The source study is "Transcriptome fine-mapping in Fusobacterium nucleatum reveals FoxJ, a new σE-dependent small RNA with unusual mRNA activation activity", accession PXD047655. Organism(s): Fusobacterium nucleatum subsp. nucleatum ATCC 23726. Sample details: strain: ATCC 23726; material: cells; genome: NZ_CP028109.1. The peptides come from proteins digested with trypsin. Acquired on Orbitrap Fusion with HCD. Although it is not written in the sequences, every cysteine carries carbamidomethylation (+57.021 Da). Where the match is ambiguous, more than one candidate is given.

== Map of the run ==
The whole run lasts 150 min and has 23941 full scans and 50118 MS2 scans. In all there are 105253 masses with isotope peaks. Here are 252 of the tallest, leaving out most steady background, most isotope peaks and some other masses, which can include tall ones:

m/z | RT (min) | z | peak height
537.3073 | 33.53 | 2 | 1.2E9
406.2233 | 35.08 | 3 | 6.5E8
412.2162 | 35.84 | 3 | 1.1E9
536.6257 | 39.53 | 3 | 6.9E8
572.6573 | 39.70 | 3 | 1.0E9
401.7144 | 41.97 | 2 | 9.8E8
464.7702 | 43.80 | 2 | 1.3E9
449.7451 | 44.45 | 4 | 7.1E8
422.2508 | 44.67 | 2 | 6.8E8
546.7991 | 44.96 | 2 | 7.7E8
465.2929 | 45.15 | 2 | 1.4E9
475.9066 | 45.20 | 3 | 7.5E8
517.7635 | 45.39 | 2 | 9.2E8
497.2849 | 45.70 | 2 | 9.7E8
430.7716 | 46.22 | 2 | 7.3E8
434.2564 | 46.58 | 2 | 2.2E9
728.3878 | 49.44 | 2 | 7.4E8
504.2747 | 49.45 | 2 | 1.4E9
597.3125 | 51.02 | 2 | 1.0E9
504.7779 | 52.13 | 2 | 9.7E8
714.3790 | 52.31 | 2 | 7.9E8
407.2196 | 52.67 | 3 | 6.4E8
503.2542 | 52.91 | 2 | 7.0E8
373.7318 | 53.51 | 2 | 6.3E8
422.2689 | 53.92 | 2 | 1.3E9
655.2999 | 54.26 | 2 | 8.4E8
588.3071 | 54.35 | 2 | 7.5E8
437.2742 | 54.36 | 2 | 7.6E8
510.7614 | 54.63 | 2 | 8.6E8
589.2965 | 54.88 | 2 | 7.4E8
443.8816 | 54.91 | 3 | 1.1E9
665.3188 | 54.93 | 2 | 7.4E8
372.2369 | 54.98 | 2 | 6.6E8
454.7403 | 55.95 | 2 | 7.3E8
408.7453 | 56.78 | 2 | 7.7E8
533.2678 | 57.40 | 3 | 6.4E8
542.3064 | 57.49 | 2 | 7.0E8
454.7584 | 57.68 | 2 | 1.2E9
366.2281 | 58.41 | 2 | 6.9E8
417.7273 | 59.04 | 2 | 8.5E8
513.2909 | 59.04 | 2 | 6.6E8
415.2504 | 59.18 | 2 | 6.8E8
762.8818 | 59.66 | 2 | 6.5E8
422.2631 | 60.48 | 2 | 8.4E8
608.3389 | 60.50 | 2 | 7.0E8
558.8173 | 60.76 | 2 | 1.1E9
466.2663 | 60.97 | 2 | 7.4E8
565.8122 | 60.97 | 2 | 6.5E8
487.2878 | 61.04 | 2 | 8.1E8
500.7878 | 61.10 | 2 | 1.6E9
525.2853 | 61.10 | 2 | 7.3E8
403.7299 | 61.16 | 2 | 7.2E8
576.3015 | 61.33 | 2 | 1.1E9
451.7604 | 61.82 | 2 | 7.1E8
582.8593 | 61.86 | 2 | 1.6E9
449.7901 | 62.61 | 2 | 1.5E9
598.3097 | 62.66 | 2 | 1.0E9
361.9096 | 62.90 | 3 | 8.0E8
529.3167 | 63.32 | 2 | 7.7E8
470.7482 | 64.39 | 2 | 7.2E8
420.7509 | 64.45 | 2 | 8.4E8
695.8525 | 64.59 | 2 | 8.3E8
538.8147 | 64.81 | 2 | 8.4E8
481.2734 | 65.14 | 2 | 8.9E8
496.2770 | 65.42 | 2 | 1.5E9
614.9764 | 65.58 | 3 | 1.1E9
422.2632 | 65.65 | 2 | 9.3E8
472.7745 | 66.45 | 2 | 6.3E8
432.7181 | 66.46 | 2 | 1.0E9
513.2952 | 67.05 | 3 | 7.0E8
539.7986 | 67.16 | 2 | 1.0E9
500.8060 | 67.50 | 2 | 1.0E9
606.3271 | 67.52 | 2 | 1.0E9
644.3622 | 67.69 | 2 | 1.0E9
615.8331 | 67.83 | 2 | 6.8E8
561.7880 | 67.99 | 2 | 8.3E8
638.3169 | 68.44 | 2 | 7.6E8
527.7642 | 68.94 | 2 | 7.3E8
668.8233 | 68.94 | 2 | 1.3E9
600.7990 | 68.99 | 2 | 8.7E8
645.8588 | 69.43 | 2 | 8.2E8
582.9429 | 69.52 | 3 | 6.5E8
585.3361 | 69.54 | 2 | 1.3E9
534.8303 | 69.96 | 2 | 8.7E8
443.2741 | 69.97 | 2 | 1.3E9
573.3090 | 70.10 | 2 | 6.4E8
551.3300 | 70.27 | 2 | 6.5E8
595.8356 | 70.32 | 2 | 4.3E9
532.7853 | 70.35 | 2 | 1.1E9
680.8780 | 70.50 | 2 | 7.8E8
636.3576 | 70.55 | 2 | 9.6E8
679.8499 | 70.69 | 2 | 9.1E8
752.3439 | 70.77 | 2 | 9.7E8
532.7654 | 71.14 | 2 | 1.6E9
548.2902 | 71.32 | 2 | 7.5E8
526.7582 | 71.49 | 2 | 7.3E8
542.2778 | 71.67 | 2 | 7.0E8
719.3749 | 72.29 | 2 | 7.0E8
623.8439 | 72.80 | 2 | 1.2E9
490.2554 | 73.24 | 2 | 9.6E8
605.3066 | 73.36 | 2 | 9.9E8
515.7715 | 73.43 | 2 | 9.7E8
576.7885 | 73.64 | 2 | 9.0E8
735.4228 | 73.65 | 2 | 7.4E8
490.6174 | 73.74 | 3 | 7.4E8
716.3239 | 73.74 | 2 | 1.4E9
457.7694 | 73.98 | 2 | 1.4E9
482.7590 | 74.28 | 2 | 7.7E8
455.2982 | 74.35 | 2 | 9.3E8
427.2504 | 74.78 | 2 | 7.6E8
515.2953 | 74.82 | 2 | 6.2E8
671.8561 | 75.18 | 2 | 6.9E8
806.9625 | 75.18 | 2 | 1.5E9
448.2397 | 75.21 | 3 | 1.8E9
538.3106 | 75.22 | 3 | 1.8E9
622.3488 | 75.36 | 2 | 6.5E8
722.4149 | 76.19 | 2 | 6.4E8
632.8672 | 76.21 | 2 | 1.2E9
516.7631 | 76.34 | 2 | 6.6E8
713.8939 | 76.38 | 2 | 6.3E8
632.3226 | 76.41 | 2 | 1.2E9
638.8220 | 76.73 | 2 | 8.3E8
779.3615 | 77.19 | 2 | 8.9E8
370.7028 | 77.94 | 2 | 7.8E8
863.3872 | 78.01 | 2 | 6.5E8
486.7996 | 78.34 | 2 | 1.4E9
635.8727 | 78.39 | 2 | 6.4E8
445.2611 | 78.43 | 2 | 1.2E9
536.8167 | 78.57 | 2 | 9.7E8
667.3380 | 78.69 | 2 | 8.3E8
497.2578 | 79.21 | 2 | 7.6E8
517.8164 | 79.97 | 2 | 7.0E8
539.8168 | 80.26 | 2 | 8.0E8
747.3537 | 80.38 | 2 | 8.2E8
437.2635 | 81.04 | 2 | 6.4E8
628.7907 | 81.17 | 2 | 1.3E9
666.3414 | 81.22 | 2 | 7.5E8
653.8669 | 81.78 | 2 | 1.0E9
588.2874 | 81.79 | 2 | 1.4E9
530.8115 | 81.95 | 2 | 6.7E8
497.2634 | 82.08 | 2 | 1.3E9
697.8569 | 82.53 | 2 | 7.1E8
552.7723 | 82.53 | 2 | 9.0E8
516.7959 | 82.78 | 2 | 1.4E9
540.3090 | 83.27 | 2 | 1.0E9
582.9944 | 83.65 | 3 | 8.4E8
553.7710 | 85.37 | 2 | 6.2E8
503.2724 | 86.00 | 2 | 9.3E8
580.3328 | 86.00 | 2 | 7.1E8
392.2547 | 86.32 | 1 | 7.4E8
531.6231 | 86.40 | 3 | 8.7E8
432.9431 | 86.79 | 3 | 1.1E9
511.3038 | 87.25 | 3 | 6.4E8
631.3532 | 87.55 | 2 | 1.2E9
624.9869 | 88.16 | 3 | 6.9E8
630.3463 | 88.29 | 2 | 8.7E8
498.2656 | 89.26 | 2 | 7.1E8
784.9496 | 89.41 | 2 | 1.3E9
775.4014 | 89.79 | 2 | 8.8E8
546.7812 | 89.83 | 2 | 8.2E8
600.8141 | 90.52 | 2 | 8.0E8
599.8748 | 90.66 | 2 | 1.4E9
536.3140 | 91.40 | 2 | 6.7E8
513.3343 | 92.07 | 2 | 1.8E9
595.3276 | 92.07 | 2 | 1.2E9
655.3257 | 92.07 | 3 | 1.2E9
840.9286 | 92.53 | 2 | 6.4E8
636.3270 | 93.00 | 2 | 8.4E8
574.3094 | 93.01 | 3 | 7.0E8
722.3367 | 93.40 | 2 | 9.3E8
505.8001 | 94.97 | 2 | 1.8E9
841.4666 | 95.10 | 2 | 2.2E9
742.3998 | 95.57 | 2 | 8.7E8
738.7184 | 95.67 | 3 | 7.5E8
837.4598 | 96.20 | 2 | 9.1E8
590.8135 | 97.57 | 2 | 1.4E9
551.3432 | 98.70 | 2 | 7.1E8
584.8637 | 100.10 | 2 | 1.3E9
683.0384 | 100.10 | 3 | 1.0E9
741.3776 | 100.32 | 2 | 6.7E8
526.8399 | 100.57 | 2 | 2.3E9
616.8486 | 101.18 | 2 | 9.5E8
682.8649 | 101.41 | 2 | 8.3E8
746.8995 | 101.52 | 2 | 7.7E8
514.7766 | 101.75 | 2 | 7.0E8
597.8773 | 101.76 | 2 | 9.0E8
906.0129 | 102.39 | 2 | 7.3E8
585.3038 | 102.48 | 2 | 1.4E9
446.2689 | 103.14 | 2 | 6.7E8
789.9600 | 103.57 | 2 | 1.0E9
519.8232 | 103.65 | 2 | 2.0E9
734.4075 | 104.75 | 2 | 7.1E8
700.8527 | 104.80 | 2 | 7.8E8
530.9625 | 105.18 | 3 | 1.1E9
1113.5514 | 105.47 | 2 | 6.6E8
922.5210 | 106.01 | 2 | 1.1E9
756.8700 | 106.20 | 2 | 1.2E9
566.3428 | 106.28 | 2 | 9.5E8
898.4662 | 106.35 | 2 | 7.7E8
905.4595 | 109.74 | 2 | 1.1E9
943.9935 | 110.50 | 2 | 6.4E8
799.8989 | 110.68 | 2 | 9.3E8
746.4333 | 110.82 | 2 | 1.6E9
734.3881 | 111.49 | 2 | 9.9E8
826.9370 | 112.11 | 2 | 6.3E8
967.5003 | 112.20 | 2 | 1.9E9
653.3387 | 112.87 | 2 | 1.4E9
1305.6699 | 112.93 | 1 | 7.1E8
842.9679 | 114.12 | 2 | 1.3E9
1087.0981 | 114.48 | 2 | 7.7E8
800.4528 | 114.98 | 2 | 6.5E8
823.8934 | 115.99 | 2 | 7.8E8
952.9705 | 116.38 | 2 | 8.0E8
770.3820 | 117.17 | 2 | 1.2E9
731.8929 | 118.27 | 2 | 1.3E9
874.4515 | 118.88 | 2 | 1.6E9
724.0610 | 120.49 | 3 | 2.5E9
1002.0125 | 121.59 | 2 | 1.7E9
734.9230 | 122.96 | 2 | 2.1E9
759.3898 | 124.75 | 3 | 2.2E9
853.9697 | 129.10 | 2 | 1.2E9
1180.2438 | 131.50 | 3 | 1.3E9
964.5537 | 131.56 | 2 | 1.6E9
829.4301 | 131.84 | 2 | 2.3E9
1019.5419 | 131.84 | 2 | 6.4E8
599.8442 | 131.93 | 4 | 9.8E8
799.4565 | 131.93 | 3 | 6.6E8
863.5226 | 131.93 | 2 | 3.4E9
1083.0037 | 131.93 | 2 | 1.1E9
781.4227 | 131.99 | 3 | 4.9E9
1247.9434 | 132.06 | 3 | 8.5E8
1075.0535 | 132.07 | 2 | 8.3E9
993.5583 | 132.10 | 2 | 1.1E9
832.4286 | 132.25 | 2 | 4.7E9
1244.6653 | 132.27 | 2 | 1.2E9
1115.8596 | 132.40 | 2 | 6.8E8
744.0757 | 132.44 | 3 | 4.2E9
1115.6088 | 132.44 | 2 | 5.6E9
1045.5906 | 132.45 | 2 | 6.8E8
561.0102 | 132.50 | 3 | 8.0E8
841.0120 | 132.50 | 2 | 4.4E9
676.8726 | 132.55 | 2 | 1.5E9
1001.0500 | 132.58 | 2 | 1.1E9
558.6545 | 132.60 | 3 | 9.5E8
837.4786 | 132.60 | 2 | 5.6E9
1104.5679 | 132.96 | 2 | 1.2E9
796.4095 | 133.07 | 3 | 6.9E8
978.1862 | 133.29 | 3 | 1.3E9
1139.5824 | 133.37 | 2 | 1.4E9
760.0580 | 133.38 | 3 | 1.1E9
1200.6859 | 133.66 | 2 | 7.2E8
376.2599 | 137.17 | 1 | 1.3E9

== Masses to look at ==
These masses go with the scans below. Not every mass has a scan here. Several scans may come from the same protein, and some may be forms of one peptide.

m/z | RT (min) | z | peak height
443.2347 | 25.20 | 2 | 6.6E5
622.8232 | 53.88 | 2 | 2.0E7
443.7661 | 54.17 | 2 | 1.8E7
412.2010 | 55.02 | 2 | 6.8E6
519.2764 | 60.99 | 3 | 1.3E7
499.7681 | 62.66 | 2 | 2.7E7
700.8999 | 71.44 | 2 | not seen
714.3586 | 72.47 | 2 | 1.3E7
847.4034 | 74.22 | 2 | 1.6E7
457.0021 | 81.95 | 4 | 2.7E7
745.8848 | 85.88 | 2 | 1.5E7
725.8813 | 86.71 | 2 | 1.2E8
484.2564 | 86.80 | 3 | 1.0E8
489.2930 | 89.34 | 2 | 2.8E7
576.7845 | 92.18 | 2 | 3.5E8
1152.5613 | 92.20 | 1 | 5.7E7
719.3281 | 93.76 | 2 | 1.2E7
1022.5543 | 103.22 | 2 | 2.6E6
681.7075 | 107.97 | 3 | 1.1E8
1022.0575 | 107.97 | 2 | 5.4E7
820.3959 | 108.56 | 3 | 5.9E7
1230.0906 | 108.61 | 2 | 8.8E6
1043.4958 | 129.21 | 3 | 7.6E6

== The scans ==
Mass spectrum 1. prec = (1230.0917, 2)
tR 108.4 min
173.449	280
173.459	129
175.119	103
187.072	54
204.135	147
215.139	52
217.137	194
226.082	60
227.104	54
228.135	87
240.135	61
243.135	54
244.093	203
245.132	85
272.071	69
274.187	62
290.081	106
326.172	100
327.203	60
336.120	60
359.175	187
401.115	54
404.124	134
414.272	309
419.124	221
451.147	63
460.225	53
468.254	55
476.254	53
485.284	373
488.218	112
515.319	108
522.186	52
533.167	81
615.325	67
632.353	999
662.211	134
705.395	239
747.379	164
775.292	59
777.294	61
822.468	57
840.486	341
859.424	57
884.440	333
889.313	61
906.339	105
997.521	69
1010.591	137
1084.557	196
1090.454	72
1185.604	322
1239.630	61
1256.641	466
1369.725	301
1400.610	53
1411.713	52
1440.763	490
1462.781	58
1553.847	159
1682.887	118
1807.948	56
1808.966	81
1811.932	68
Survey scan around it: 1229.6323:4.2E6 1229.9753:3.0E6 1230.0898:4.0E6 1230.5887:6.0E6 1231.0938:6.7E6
Assigned peaks: 175.119 y1+, 274.187 y2+, 485.284 y4+, 632.353 y5+, 747.379 y6+, 884.440 y7+, 997.521 y8+, 1084.557 y9+, 1185.604 y10+, 1256.641 y11+, 1369.725 y12+, 1440.763 y13+, 1553.847 y14+, 1682.887 y15+, 1811.932 y16+, 245.132 b2+, 359.175 b3+, 488.218 b4+, 777.294 b6+, 906.339 b7+, 1090.454 b9+, 468.254 y4-NH3+, 615.325 y5-NH3+, 889.313 b7-NH3+, 217.137 a2+, 460.225 a4+, 215.139 internal-EI-CO, 226.082 internal-NE-H2O, 228.135 internal-IN, 243.135 internal-EI, 244.093 internal-NE, 272.071 internal-EC-H2O, 290.081 internal-EC, 401.115 internal-ECE-H2O, 404.124 internal-NEC, 419.124 internal-ECE, 533.167 internal-NECE
Best hit: MINECEEIALATSIHDFPNVR 99%
Source protein: Pyridoxamine 5'-phosphate oxidase family protein (pdxH, D5RES8)

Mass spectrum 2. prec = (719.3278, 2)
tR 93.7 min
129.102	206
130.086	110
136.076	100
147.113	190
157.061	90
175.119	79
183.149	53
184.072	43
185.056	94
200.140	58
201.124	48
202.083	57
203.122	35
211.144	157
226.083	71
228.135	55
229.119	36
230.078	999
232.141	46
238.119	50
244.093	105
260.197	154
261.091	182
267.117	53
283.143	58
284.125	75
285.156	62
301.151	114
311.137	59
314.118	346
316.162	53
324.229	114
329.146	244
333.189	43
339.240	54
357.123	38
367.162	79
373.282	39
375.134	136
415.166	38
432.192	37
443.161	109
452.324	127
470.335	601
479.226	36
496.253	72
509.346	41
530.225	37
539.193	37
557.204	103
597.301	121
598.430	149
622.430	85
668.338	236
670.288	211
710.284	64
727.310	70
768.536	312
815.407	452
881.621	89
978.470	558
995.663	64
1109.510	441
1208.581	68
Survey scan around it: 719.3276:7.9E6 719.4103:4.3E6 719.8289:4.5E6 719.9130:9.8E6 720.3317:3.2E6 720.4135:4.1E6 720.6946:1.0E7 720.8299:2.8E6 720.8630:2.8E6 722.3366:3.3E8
Assigned peaks: 175.119 y1+, 232.141 y2+, 333.189 y3+, 496.253 y4+, 597.301 y5+, 668.338 y6+, 815.407 y7+, 978.470 y8+, 1109.510 y9+, 1208.581 y10+, 230.078 b2+, 329.146 b3+, 316.162 y3-NH3+, 479.226 y4-NH3+, 311.137 b3-H2O+, 443.161 b4-NH3+, 202.083 a2+, 301.151 a3+, 136.076 immonium Y
Best hit: NN(deam)VMYFATYTGR 80%; N(deam)NVMYFATYTGR 20%
Source protein: Pyridoxamine 5'-phosphate oxidase family protein (pdxH, D5RES8)

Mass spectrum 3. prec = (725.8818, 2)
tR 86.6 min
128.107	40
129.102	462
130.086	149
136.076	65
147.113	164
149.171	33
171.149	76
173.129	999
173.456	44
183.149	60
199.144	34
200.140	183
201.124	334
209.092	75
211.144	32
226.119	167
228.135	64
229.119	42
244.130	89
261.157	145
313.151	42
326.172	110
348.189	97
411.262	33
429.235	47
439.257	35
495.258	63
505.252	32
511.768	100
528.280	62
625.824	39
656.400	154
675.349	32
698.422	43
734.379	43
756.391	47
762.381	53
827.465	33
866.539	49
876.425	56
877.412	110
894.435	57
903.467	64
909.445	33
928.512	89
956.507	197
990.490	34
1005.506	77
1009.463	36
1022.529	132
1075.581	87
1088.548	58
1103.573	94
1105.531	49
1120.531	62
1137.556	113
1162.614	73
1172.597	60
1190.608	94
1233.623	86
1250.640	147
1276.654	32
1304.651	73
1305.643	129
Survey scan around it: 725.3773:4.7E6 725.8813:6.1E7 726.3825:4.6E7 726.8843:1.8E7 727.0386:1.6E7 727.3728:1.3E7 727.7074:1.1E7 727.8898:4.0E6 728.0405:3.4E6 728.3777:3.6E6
Assigned peaks: 147.113 y1+, 261.157 y2+, 348.189 y3+, 495.258 y4+, 909.445 y7+, 1022.529 y8+, 511.768 y8++, 1137.556 y9+, 1250.640 y10+, 625.824 y10++, 201.124 b2+, 429.235 b4+, 698.422 b6+, 827.465 b7+, 956.507 b8+, 1103.573 b9+, 1190.608 b10+, 1304.651 b11+, 129.102 y1-H2O+, 130.086 y1-NH3+, 244.130 y2-NH3+, 1005.506 y8-NH3+, 1120.531 y9-NH3+, 1233.623 y10-NH3+, 1172.597 b10-H2O+, 173.129 a2+, 928.512 a8+, 1075.581 a9+, 1162.614 a10+, 1276.654 a11+, 229.119 internal-LD, 528.280 internal-LREE
Best hit: SILDLREEFSNK 99%
Source protein: Pyridoxamine 5'-phosphate oxidase family protein (pdxH, D5RES8)

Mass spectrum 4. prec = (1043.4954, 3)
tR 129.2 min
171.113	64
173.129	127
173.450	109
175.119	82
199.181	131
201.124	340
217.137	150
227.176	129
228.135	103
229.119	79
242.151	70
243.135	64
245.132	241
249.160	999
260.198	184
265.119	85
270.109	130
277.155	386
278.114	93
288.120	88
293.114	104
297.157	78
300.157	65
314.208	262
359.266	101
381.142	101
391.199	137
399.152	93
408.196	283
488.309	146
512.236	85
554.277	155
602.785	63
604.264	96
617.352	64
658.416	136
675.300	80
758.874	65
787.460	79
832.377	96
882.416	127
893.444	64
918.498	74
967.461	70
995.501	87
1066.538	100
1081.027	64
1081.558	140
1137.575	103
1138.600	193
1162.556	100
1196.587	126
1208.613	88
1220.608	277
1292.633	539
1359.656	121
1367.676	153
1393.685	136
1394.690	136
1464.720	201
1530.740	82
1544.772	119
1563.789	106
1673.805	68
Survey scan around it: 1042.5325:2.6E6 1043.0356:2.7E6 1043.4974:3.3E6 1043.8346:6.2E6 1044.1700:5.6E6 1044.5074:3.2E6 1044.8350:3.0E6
Assigned peaks: 260.198 y2+, 359.266 y3+, 488.309 y4+, 658.416 y6+, 787.460 y7+, 918.498 y8+, 1081.558 y9+, 1359.656 y11+, 1544.772 y13+, 1673.805 y14+, 277.155 b2+, 1196.587 b10+, 675.300 b6-H2O+, 249.160 a2+, 270.109 internal-EGT-H2O, 288.120 internal-EGT, 300.157 internal-EGI, 391.199 internal-LYN
Best hit: LYEGTELYNLMQEGKYDYMEGIEVLK 90%
Source protein: Radical SAM domain protein (HMPREF0397_0692, D5RBV7)
Likely interfering peptide: MLYIVATPIGNLEDMTFR (2+), giving 175.119 y1+, 245.132 b2+, 408.196 b3+, 554.277 y4+, 1292.633 y11+, 1393.685 y12+, 1464.720 y13+, 1563.789 y14+

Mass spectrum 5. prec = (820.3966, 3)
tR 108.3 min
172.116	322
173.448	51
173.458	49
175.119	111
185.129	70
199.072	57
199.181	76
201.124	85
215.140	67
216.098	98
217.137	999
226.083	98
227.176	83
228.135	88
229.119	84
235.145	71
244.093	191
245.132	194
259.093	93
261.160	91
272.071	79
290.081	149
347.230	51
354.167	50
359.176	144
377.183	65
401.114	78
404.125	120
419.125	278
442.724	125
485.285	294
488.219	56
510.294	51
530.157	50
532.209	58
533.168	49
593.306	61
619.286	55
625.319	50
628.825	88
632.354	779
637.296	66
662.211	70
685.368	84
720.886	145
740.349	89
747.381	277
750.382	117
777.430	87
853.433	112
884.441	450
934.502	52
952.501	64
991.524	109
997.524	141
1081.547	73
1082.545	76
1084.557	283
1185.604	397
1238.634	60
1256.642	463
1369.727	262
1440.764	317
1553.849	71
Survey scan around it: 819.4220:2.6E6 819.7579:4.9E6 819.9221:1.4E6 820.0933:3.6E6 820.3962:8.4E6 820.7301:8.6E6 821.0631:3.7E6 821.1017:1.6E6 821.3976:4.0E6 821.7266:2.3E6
Same neutral mass as scan 1, at another charge and at about the same time. Recurring here: that scan's y7+, y8+, y9+, y10+, y11+, y12+, y13+ and y14+.
Assigned peaks: 175.119 y1+, 485.285 y4+, 632.354 y5+, 747.381 y6+, 884.441 y7+, 442.724 y7++, 997.524 y8+, 1084.557 y9+, 1185.604 y10+, 593.306 y10++, 1256.642 y11+, 628.825 y11++, 1369.727 y12+, 685.368 y12++, 1440.764 y13+, 720.886 y13++, 1553.849 y14+, 777.430 y14++, 245.132 b2+, 359.176 b3+, 488.219 b4+, 1238.634 y11-H2O+, 217.137 a2+, 185.129 internal-IA, 201.124 internal-SI, 216.098 internal-NE-CO, 226.083 internal-NE-H2O, 228.135 internal-IN, 244.093 internal-NE, 259.093 internal-EE, 272.071 internal-EC-H2O, 290.081 internal-EC, 401.114 internal-ECE-H2O, 404.125 internal-NEC, 419.125 internal-ECE, 532.209 internal-CEEI, 533.168 internal-NECE
Best hit: MINECEEIALATSIHDFPNVR 99%
Source protein: Pyridoxamine 5'-phosphate oxidase family protein (pdxH, D5RES8)

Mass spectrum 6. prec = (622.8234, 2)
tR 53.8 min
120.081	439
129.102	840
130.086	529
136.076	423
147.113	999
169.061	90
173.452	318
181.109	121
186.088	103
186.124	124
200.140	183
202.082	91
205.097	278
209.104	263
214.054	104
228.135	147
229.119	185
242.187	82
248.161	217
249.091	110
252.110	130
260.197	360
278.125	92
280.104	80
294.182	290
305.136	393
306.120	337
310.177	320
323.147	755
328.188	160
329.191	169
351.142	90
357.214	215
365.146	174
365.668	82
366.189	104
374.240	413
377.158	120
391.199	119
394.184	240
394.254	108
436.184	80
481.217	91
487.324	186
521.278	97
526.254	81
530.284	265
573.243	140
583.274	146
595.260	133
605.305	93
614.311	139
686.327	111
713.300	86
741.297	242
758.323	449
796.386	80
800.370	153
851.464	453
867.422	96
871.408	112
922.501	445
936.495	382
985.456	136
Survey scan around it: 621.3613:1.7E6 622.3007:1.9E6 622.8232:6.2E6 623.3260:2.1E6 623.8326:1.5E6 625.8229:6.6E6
Assigned peaks: 147.113 y1+, 260.197 y2+, 374.240 y3+, 487.324 y4+, 851.464 y7+, 922.501 y8+, 530.284 y9++, 186.088 b2+, 323.147 b3+, 394.184 b4+, 481.217 b5+, 595.260 b6+, 758.323 b7+, 871.408 b8+, 985.456 b9+, 129.102 y1-H2O+, 130.086 y1-NH3+, 242.187 y2-H2O+, 357.214 y3-NH3+, 521.278 y9-H2O++, 169.061 b2-NH3+, 305.136 b3-H2O+, 306.120 b3-NH3+, 377.158 b4-NH3+, 741.297 b7-NH3+, 366.189 a4+, 614.311 parent-NH3++, 181.109 internal-HA-CO, 200.140 internal-LN-CO, 202.082 internal-SN, 209.104 internal-HA, 228.135 internal-LN, 252.110 internal-NH, 365.146 internal-SNY, 391.199 internal-NYL, 436.184 internal-ASNY, 136.076 immonium Y
Best hit: ANHASNYLNLK 99%
Source protein: Radical SAM domain protein (HMPREF0397_0692, D5RBV7)
Likely interfering peptide: FGATANVGYDTK (2+), giving 205.097 b2+, 248.161 y2+, 526.254 y4+, 583.274 y5+, 796.386 y7+, 867.422 y8+

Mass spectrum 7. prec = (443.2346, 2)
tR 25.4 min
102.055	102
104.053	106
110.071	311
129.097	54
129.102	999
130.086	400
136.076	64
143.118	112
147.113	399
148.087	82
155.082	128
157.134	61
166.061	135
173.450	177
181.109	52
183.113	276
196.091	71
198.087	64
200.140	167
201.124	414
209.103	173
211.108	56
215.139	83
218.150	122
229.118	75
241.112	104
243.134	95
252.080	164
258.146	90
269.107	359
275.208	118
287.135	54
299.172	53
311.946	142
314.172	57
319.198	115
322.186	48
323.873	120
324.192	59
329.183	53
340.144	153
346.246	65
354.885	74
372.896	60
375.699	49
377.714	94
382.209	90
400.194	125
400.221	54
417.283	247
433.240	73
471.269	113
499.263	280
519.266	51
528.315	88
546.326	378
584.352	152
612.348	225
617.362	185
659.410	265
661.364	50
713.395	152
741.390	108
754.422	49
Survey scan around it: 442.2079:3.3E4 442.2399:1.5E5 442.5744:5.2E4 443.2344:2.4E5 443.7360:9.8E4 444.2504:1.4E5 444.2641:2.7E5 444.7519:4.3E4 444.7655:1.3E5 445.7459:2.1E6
Assigned peaks: 147.113 y1+, 218.150 y2+, 319.198 y3+, 433.240 y4+, 546.326 y5+, 617.362 y6+, 754.422 y7+, 377.714 y7++, 269.107 b2+, 340.144 b3+, 129.102 y1-H2O+, 130.086 y1-NH3+, 200.140 y2-H2O+, 201.124 y2-NH3+, 528.315 y5-H2O+, 241.112 a2+, 287.135 internal-NTA, 299.172 internal-AIN, 322.186 internal-HAI, 329.183 internal-INT, 400.221 internal-AINT, 104.053 immonium M, 110.071 immonium H
Best hit: MHAINTAK 99%
Source protein: Radical SAM domain protein (HMPREF0397_0692, D5RBV7)

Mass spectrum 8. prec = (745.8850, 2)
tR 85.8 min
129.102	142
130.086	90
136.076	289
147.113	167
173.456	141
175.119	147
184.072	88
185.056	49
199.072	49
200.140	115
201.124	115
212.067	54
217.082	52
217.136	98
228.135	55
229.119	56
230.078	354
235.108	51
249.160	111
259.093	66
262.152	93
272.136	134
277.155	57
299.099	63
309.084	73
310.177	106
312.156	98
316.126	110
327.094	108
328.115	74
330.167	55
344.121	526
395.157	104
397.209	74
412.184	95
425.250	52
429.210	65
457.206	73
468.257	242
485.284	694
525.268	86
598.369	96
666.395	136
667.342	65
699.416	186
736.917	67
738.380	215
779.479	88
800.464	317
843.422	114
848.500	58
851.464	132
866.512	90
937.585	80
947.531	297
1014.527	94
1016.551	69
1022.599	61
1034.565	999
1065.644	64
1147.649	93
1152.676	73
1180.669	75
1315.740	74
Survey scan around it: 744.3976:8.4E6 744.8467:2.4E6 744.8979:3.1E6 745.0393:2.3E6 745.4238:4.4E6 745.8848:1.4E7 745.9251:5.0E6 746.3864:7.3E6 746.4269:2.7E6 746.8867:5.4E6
Assigned peaks: 175.119 y1+, 485.284 y4+, 598.369 y5+, 699.416 y6+, 800.464 y7+, 947.531 y8+, 1034.565 y9+, 1147.649 y10+, 230.078 b2+, 344.121 b3+, 457.206 b4+, 272.136 y2-NH3+, 468.257 y4-NH3+, 1016.551 y9-H2O+, 212.067 b2-H2O+, 327.094 b3-NH3+, 316.126 a3+, 429.210 a4+, 200.140 internal-NI-CO, 201.124 internal-IS, 228.135 internal-NI, 235.108 internal-SF
Best hit: N(deam)NNISFTTIPVNR 50%; NN(deam)NISFTTIPVNR 45%
Source protein: Pyridoxamine 5'-phosphate oxidase family protein (pdxH, D5RES8)

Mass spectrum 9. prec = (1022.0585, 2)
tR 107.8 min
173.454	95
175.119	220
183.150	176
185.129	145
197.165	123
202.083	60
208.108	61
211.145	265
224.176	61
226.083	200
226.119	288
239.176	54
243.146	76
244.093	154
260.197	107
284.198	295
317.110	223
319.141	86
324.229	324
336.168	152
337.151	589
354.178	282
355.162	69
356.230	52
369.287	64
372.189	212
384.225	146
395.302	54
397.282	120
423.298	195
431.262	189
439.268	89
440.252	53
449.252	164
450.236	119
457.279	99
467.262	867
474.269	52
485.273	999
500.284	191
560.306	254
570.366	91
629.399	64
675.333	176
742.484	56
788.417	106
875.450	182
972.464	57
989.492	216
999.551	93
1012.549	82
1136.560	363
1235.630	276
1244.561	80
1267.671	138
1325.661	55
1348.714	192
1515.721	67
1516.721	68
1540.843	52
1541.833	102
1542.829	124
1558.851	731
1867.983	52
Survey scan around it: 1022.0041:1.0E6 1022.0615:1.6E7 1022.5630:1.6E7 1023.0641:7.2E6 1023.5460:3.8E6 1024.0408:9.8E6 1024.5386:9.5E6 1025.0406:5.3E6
Assigned peaks: 260.197 y2+, 431.262 y4+, 560.306 y5+, 675.333 y6+, 788.417 y7+, 875.450 y8+, 989.492 y9+, 1136.560 y10+, 1235.630 y11+, 1348.714 y12+, 1558.851 y14+, 244.093 b2+, 372.189 b3+, 485.273 b4+, 356.230 y3-H2O+, 972.464 y9-NH3+, 1540.843 y14-H2O+, 1541.833 y14-NH3+, 226.083 b2-H2O+, 354.178 b3-H2O+, 355.162 b3-NH3+, 467.262 b4-H2O+, 457.279 a4+, 183.150 internal-LP-CO, 202.083 internal-NS, 211.145 internal-LP, 243.146 internal-NK, 324.229 internal-LPI, 423.298 internal-PIIV, 474.269 internal-IVFN, 570.366 internal-PIIVF
Best hit: ENKLPIIVFNSLDEGNLK 99%
Source protein: Uridylate kinase (pyrH, Q8R6G5)
Likely interfering peptide: LAVIISAISEEMREPVER (2+), giving 175.119 y1+, 185.129 b2+, 284.198 b3+, 397.282 b4+, 500.284 y4+, 1542.829 b14+, 1867.983 b17+

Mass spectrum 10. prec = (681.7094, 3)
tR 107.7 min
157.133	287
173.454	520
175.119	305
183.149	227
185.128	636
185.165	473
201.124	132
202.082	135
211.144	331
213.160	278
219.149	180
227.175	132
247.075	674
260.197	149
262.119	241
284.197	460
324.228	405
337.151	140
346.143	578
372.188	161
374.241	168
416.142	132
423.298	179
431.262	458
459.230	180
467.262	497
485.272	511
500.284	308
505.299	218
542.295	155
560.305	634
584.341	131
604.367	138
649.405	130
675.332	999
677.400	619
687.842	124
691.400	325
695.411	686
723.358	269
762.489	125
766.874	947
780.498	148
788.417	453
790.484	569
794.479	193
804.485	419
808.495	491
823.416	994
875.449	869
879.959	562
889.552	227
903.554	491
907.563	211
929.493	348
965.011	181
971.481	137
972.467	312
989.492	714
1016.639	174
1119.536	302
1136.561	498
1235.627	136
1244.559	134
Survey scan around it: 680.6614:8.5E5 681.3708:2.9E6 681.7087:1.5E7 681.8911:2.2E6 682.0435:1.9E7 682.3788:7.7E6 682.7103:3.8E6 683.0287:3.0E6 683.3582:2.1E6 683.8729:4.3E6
The same neutral mass as scan 9, at another charge and at about the same time. The peaks in common include scan 9's y4+, y5+, y6+, y7+, y8+, y9+, y10+ and y11+.
Assigned peaks: 260.197 y2+, 374.241 y3+, 431.262 y4+, 560.305 y5+, 675.332 y6+, 788.417 y7+, 875.449 y8+, 989.492 y9+, 1136.561 y10+, 1235.627 y11+, 372.188 b3+, 485.272 b4+, 695.411 b6+, 808.495 b7+, 907.563 b8+, 542.295 y5-H2O+, 971.481 y9-H2O+, 972.467 y9-NH3+, 1119.536 y10-NH3+, 467.262 b4-H2O+, 677.400 b6-H2O+, 790.484 b7-H2O+, 889.552 b8-H2O+, 780.498 a7+, 183.149 internal-LP-CO, 185.165 internal-IV-CO, 201.124 internal-SL, 202.082 internal-NS, 211.144 internal-LP, 213.160 internal-IV, 227.175 internal-II, 262.119 internal-FN, 324.228 internal-LPI, 416.142 internal-DEGN, 423.298 internal-PIIV
Best hit: ENKLPIIVFNSLDEGNLK 99%
Source protein: Uridylate kinase (pyrH, Q8R6G5)

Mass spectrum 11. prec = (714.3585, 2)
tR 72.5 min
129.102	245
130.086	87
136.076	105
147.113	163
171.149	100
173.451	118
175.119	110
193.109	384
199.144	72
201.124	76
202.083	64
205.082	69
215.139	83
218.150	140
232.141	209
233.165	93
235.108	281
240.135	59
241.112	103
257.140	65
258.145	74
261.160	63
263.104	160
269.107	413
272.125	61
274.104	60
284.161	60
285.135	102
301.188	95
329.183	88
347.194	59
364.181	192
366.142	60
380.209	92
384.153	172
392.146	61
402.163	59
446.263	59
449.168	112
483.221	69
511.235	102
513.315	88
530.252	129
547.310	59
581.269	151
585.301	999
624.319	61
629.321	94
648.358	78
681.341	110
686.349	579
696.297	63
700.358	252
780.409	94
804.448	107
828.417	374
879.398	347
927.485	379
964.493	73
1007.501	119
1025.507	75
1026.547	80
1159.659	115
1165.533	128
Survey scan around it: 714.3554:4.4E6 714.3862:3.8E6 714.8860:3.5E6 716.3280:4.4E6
Assigned peaks: 205.082 y2+, 199.144 b2+, 1025.507 b10+, 1007.501 b10-H2O+, 171.149 a2+
Best hit: VVMGEHIGTTVVAD 55%; DFYNRRGELEK isolated at M+1 10%
Source protein: Uridylate kinase (pyrH, Q8R6G5), if the peptide is right
Likely interfering peptide: HMLELGVTTVEAK (2+), giving 147.113 y1+, 218.150 y2+, 269.107 b2+, 347.194 y3+, 446.263 y4+, 511.235 b4+, 547.310 y5+, 624.319 b5+, 648.358 y6+, 681.341 b6+, 780.409 b7+, 804.448 y8+, 1159.659 y11+

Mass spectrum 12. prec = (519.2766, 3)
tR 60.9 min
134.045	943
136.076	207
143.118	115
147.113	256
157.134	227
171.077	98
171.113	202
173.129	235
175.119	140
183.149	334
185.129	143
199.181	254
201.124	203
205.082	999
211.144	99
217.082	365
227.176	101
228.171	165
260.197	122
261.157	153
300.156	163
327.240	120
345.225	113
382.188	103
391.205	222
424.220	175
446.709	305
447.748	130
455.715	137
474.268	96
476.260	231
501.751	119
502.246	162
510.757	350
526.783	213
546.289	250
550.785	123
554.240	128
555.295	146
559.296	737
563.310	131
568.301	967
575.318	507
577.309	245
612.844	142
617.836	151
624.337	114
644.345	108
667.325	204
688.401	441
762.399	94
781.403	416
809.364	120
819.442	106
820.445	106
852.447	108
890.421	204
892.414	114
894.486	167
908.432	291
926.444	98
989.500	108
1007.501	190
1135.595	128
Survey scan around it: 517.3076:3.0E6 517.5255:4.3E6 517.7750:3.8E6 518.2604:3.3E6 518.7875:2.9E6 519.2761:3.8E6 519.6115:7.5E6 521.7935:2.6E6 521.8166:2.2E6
Assigned peaks: 134.045 y1+, 205.082 y2+, 228.171 b2+, 327.240 b3+, 644.345 b6+, 781.403 b7+, 391.205 b7++, 894.486 b8+, 447.748 b8++, 476.260 b9++, 526.783 b10++, 577.309 b11++, 211.144 b2-NH3+, 1135.595 b11-H2O+, 568.301 b11-H2O++, 617.836 b12-H2O++
Best hit: KVVMGEHIGTTVVAD 99%
Source protein: Uridylate kinase (pyrH, Q8R6G5)
Likely interfering peptide: LADITVYNK (2+), giving 147.113 y1+, 185.129 b2+, 261.157 y2+, 300.156 b3+, 424.220 y3+, 624.337 y5+, 852.447 y7+

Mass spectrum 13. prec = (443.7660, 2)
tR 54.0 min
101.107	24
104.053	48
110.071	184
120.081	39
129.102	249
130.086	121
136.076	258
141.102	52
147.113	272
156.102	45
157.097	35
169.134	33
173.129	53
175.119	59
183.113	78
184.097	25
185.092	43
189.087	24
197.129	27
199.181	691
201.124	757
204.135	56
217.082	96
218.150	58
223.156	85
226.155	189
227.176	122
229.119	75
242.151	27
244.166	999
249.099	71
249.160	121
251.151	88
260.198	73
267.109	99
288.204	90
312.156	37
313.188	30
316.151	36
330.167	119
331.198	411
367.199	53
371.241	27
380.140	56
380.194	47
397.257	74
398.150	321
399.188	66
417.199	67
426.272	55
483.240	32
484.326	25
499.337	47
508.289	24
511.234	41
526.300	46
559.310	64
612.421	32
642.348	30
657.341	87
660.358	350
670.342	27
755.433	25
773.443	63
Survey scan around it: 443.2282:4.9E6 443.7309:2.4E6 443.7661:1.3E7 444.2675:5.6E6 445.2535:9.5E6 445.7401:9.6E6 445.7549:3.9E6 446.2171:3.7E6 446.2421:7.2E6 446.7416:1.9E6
Assigned peaks: 147.113 y1+, 244.166 y2+, 331.198 y3+, 559.310 y5+, 660.358 y6+, 773.443 y7+, 227.176 b2+, 129.102 y1-H2O+, 130.086 y1-NH3+, 226.155 y2-H2O+, 313.188 y3-H2O+, 426.272 y4-H2O+, 642.348 y6-H2O+, 755.433 y7-H2O+, 199.181 a2+, 157.097 internal-SP-CO, 173.129 internal-IS-CO, 183.113 internal-IS-H2O, 185.092 internal-SP, 189.087 internal-TD-CO, 201.124 internal-IS, 217.082 internal-TD, 229.119 internal-DI, 312.156 internal-ITD-H2O, 316.151 internal-DIS, 330.167 internal-ITD, 417.199 internal-TDIS, 101.107 immonium K
Best hit: IITDISPK 95%
Source protein: Radical SAM domain protein (HMPREF0397_0692, D5RBV7)

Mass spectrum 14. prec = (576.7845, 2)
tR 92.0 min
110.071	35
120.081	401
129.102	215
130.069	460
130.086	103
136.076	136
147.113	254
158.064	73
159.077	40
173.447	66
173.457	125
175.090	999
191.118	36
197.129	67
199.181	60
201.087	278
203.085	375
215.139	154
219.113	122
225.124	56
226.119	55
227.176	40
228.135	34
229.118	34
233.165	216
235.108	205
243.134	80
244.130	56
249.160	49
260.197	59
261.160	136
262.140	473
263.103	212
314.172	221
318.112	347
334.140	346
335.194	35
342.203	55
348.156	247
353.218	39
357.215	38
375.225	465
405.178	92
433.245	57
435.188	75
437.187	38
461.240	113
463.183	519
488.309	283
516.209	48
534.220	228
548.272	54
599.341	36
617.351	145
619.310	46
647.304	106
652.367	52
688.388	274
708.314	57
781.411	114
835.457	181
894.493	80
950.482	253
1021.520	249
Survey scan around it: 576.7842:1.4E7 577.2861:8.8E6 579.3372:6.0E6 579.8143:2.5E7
Assigned peaks: 147.113 y1+, 262.140 y2+, 375.225 y3+, 488.309 y4+, 617.351 y5+, 688.388 y6+, 835.457 y7+, 950.482 y8+, 1021.520 y9+, 203.085 b2+, 318.112 b3+, 129.102 y1-H2O+, 130.086 y1-NH3+, 244.130 y2-H2O+, 357.215 y3-H2O+, 599.341 y5-H2O+, 175.090 a2+, 191.118 internal-FA-CO, 199.181 internal-II-CO, 201.087 internal-AE, 215.139 internal-EI-CO, 219.113 internal-FA, 225.124 internal-EI-H2O, 227.176 internal-II, 229.118 internal-ID, 235.108 internal-DF-CO, 243.134 internal-EI, 263.103 internal-DF, 314.172 internal-AEI, 334.140 internal-ADF, 342.203 internal-IID, 348.156 internal-FAE, 405.178 internal-ADFA, 461.240 internal-FAEI, 463.183 internal-DFAE, 120.081 immonium F
Best hit: MADFAEIIDK 99%
Source protein: Pyridoxamine 5'-phosphate oxidase family protein (pdxH, D5RES8)

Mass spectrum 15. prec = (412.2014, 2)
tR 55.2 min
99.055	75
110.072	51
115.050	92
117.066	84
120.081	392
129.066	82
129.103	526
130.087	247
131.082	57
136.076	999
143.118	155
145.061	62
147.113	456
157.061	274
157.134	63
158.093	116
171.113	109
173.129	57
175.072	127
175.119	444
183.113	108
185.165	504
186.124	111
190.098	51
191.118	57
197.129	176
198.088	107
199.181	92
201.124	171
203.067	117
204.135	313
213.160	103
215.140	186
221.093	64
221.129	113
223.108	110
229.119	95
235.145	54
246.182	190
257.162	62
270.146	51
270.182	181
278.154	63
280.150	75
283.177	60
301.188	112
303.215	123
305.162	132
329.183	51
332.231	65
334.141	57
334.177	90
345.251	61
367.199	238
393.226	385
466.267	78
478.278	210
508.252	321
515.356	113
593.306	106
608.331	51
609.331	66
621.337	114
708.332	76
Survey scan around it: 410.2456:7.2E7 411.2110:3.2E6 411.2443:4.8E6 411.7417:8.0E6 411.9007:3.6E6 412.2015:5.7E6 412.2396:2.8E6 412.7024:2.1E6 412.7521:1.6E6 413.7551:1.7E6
Assigned peaks: 175.119 y1+, 393.226 y3+, 508.252 y4+, 621.337 y5+, 203.067 b2+, 158.093 y1-NH3+, 305.162 y2-NH3+, 175.072 a2+, 334.141 internal-DAF, 120.081 immonium F
Best hit: SDIDAFR 98%
Source protein: Radical SAM domain protein (HMPREF0397_0692, D5RBV7)

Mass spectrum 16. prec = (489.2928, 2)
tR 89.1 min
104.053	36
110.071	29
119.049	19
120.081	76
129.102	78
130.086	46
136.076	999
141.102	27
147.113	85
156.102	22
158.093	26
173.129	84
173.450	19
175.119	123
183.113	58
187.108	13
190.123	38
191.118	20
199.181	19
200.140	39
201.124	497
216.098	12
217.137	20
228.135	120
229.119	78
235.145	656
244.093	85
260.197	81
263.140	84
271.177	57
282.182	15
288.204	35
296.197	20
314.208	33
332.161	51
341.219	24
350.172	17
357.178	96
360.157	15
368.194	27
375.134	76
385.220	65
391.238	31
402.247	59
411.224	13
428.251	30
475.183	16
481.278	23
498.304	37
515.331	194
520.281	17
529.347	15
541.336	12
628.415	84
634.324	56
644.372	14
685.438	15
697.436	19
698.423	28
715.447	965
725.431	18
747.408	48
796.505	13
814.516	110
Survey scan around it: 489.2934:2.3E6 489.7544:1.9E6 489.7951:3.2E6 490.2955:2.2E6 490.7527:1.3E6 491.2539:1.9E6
Assigned peaks: 175.119 y1+, 288.204 y2+, 402.247 y3+, 515.331 y4+, 628.415 y5+, 715.447 y6+, 814.516 y7+, 263.140 b2+, 350.172 b3+, 158.093 y1-NH3+, 271.177 y2-NH3+, 385.220 y3-NH3+, 498.304 y4-NH3+, 697.436 y6-H2O+, 698.423 y6-NH3+, 796.505 y7-H2O+, 332.161 b3-H2O+, 235.145 a2+, 173.129 internal-SI-CO, 183.113 internal-SI-H2O, 187.108 internal-VS, 200.140 internal-LN-CO, 201.124 internal-SI, 228.135 internal-LN, 296.197 internal-SIL-H2O, 314.208 internal-SIL, 341.219 internal-ILN, 428.251 internal-SILN, 136.076 immonium Y
Best hit: YVSILNLR 99%
Source protein: Radical SAM domain protein (HMPREF0397_0692, D5RBV7)

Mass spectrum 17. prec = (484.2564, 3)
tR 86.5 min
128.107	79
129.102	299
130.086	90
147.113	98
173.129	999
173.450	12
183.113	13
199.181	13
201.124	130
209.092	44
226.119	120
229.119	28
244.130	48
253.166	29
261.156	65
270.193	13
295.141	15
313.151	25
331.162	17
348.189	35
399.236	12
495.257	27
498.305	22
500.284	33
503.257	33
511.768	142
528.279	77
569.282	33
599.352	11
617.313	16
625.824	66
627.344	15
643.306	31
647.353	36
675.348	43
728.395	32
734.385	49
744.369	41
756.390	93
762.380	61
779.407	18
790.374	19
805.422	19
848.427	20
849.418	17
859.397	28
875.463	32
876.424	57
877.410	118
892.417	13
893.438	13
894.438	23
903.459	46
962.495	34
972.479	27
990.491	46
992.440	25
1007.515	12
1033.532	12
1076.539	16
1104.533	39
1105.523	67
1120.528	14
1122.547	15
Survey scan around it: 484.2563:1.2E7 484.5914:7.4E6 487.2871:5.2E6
Same neutral mass as scan 3, in a different charge state and at about the same time. The peaks in common include that scan's b2+, y1+, y2+, y3+, y4+, y8++ and y10++.
Assigned peaks: 147.113 y1+, 261.156 y2+, 348.189 y3+, 495.257 y4+, 511.768 y8++, 569.282 y9++, 625.824 y10++, 201.124 b2+, 129.102 y1-H2O+, 130.086 y1-NH3+, 244.130 y2-NH3+, 331.162 y3-NH3+, 892.417 y7-NH3+, 503.257 y8-NH3++, 1120.528 y9-NH3+, 617.313 y10-NH3++, 183.113 b2-H2O+, 173.129 a2+, 229.119 internal-LD, 270.193 internal-LR, 399.236 internal-LRE, 498.305 internal-LDLR, 528.279 internal-LREE
Best hit: SILDLREEFSNK 99%
Source protein: Pyridoxamine 5'-phosphate oxidase family protein (pdxH, D5RES8)

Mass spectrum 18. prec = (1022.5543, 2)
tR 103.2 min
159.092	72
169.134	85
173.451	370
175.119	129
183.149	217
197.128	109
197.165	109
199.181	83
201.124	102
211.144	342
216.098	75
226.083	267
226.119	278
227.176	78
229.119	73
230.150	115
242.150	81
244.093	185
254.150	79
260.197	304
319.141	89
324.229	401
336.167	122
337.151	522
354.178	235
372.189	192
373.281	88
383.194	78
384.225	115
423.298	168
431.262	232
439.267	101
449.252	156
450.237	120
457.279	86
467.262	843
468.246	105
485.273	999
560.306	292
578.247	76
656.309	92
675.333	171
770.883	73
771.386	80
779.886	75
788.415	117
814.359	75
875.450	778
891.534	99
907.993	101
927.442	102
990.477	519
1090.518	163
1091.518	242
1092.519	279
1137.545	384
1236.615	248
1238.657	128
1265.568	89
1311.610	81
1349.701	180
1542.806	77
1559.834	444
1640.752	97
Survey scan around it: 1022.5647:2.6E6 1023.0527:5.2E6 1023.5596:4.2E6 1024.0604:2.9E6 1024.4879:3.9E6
Against scan 10, this peptide measures about 0.99 Da heavier. Recurring here: scan 10's b3+, b4+, y2+, y4+, y5+, y6+, y7+ and y8+. Moved by the same mass: scan 10's y9+ to 990.477, y10+ to 1137.545, y11+ to 1236.615.
Assigned peaks: 260.197 y2+, 431.262 y4+, 560.306 y5+, 675.333 y6+, 788.415 y7+, 875.450 y8+, 990.477 y9+, 1137.545 y10+, 1236.615 y11+, 1349.701 y12+, 1559.834 y14+, 244.093 b2+, 372.189 b3+, 485.273 b4+, 771.386 y7-NH3+, 1542.806 y14-NH3+, 226.083 b2-H2O+, 354.178 b3-H2O+, 467.262 b4-H2O+, 468.246 b4-NH3+, 216.098 a2+, 457.279 a4+, 183.149 internal-LP-CO, 199.181 internal-II-CO, 201.124 internal-SL, 211.144 internal-LP, 227.176 internal-II, 229.119 internal-LD, 324.229 internal-LPI, 423.298 internal-PIIV
Best hit: ENKLPIIVFN(deam)SLDEGNLK 99%
Source protein: Uridylate kinase (pyrH, Q8R6G5)

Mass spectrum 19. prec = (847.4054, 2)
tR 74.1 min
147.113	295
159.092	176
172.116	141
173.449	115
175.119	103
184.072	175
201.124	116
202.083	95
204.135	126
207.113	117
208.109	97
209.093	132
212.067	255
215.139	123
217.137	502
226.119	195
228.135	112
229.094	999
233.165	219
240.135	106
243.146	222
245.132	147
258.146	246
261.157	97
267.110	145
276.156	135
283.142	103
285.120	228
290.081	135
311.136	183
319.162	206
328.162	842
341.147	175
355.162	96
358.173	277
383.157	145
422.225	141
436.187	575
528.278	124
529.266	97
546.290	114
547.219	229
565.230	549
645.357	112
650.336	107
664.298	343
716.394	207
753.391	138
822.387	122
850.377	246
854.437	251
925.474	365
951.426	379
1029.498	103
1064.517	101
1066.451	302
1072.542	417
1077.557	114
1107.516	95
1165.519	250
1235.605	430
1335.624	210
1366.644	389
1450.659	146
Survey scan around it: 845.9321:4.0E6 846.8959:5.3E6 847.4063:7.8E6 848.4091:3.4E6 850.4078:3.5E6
Assigned peaks: 147.113 y1+, 276.156 y2+, 753.391 y6+, 854.437 y7+, 925.474 y8+, 1072.542 y9+, 1235.605 y10+, 1366.644 y11+, 229.094 b2+, 328.162 b3+, 258.146 y2-H2O+, 212.067 b2-NH3+, 311.136 b3-NH3+
Best hit: NNVMYFATYTGREK 99%
Source protein: Pyridoxamine 5'-phosphate oxidase family protein (pdxH, D5RES8)

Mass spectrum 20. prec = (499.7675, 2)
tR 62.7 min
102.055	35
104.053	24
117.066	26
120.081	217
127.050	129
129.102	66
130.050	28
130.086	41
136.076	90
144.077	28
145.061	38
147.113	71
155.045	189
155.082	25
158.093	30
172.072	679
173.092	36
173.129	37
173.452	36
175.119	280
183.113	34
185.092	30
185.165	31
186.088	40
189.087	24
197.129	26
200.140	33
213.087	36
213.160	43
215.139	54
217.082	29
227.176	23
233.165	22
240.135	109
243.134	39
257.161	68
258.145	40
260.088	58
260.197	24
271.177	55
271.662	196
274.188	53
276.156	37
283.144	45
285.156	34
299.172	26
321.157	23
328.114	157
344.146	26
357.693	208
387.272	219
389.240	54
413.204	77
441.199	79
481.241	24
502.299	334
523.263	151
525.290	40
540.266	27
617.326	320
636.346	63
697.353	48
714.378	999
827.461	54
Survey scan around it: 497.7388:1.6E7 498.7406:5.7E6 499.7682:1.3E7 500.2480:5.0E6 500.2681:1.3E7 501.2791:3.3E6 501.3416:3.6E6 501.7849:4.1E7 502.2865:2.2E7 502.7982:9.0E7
Assigned peaks: 175.119 y1+, 274.188 y2+, 387.272 y3+, 502.299 y4+, 617.326 y5+, 714.378 y6+, 357.693 y6++, 827.461 y7+, 172.072 b2+, 285.156 b3+, 158.093 y1-NH3+, 697.353 y6-NH3+, 155.045 b2-NH3+, 144.077 a2+, 257.161 a3+, 185.092 internal-PD-CO, 185.165 internal-IV-CO, 213.087 internal-PD, 213.160 internal-IV, 328.114 internal-PDD, 344.146 internal-DDI, 441.199 internal-LPDD, 540.266 internal-PDDIV
Best hit: GNLPDDIVR 99%
Source protein: Radical SAM domain protein (HMPREF0397_0692, D5RBV7)

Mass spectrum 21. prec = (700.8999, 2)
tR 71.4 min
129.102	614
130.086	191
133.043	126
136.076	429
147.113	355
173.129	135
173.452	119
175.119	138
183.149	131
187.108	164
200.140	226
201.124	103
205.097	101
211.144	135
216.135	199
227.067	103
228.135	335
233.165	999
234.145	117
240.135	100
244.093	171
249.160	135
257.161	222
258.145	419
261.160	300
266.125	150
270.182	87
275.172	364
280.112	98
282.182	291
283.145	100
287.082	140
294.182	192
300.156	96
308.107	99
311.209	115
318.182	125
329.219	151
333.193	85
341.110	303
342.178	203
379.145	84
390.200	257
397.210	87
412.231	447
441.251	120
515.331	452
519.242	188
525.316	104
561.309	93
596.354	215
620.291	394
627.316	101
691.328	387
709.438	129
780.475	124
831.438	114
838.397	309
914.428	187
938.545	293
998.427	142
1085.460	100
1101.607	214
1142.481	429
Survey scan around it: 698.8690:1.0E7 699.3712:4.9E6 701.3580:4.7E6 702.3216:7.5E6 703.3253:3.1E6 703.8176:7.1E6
Assigned peaks: 147.113 y1+, 275.172 y2+, 412.231 y3+, 525.316 y4+, 596.354 y5+, 709.438 y6+, 780.475 y7+, 938.545 y9+, 1101.607 y10+, 187.108 b2+, 129.102 y1-H2O+, 130.086 y1-NH3+, 257.161 y2-H2O+, 258.145 y2-NH3+, 282.182 b3-H2O+, 136.076 immonium Y
Best hit: VSIYGTAIAIHQK 99%
Source protein: Radical SAM domain protein (HMPREF0397_0692, D5RBV7)
Likely interfering peptide: LFGSCFATEDQK (2+), giving 261.160 b2+, 318.182 b3+, 390.200 y3+, 519.242 y4+, 620.291 y5+, 691.328 y6+, 838.397 y7+, 998.427 y8+, 1085.460 y9+, 1142.481 y10+

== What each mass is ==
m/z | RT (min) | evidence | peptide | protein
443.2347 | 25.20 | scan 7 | MHAINTAK | Radical SAM domain protein (D5RBV7)
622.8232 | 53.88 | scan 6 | ANHASNYLNLK | Radical SAM domain protein (D5RBV7)
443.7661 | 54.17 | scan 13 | IITDISPK | Radical SAM domain protein (D5RBV7)
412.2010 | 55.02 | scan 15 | SDIDAFR | Radical SAM domain protein (D5RBV7)
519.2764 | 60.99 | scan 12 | KVVMGEHIGTTVVAD | pyrH
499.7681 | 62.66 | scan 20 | GNLPDDIVR | Radical SAM domain protein (D5RBV7)
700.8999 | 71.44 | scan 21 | VSIYGTAIAIHQK | Radical SAM domain protein (D5RBV7)
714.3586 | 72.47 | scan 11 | VVMGEHIGTTVVAD (uncertain) | pyrH, if the peptide is right
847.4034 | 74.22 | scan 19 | NNVMYFATYTGREK | pdxH
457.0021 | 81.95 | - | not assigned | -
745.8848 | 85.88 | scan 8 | N(deam)NNISFTTIPVNR (site uncertain) | pdxH
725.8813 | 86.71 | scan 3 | SILDLREEFSNK | pdxH
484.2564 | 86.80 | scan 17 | SILDLREEFSNK | pdxH
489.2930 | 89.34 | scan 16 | YVSILNLR | Radical SAM domain protein (D5RBV7)
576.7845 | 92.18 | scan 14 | MADFAEIIDK | pdxH
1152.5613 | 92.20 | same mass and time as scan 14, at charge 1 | MADFAEIIDK | pdxH
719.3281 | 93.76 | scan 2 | NN(deam)VMYFATYTGR (site uncertain) | pdxH
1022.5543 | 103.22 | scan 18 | ENKLPIIVFN(deam)SLDEGNLK | pyrH
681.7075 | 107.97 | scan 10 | ENKLPIIVFNSLDEGNLK | pyrH
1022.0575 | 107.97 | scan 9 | ENKLPIIVFNSLDEGNLK | pyrH
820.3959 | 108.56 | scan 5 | MINECEEIALATSIHDFPNVR | pdxH
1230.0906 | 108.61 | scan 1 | MINECEEIALATSIHDFPNVR | pdxH
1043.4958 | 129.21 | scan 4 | LYEGTELYNLMQEGKYDYMEGIEVLK | Radical SAM domain protein (D5RBV7)

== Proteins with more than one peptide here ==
- Scans 1, 2, 3, 5, 8, 14, 17 and 19: 6 peptides of Pyridoxamine 5'-phosphate oxidase family protein (pdxH, D5RES8). These scans cover residues 10-30, 40-53, 60-72 and 90-111 of its 140 residues.
- Scans 4, 6, 7, 13, 15, 16, 20 and 21: 8 peptides of Radical SAM domain protein (HMPREF0397_0692, D5RBV7). These scans cover residues 53-59, 102-114, 185-234 and 256-275 of its 297 residues.
- Scans 9, 10, 12 and 18: 2 peptides of Uridylate kinase (pyrH, Q8R6G5). These scans cover residues 207-239 of its 239 residues. Scan 11 may belong here too.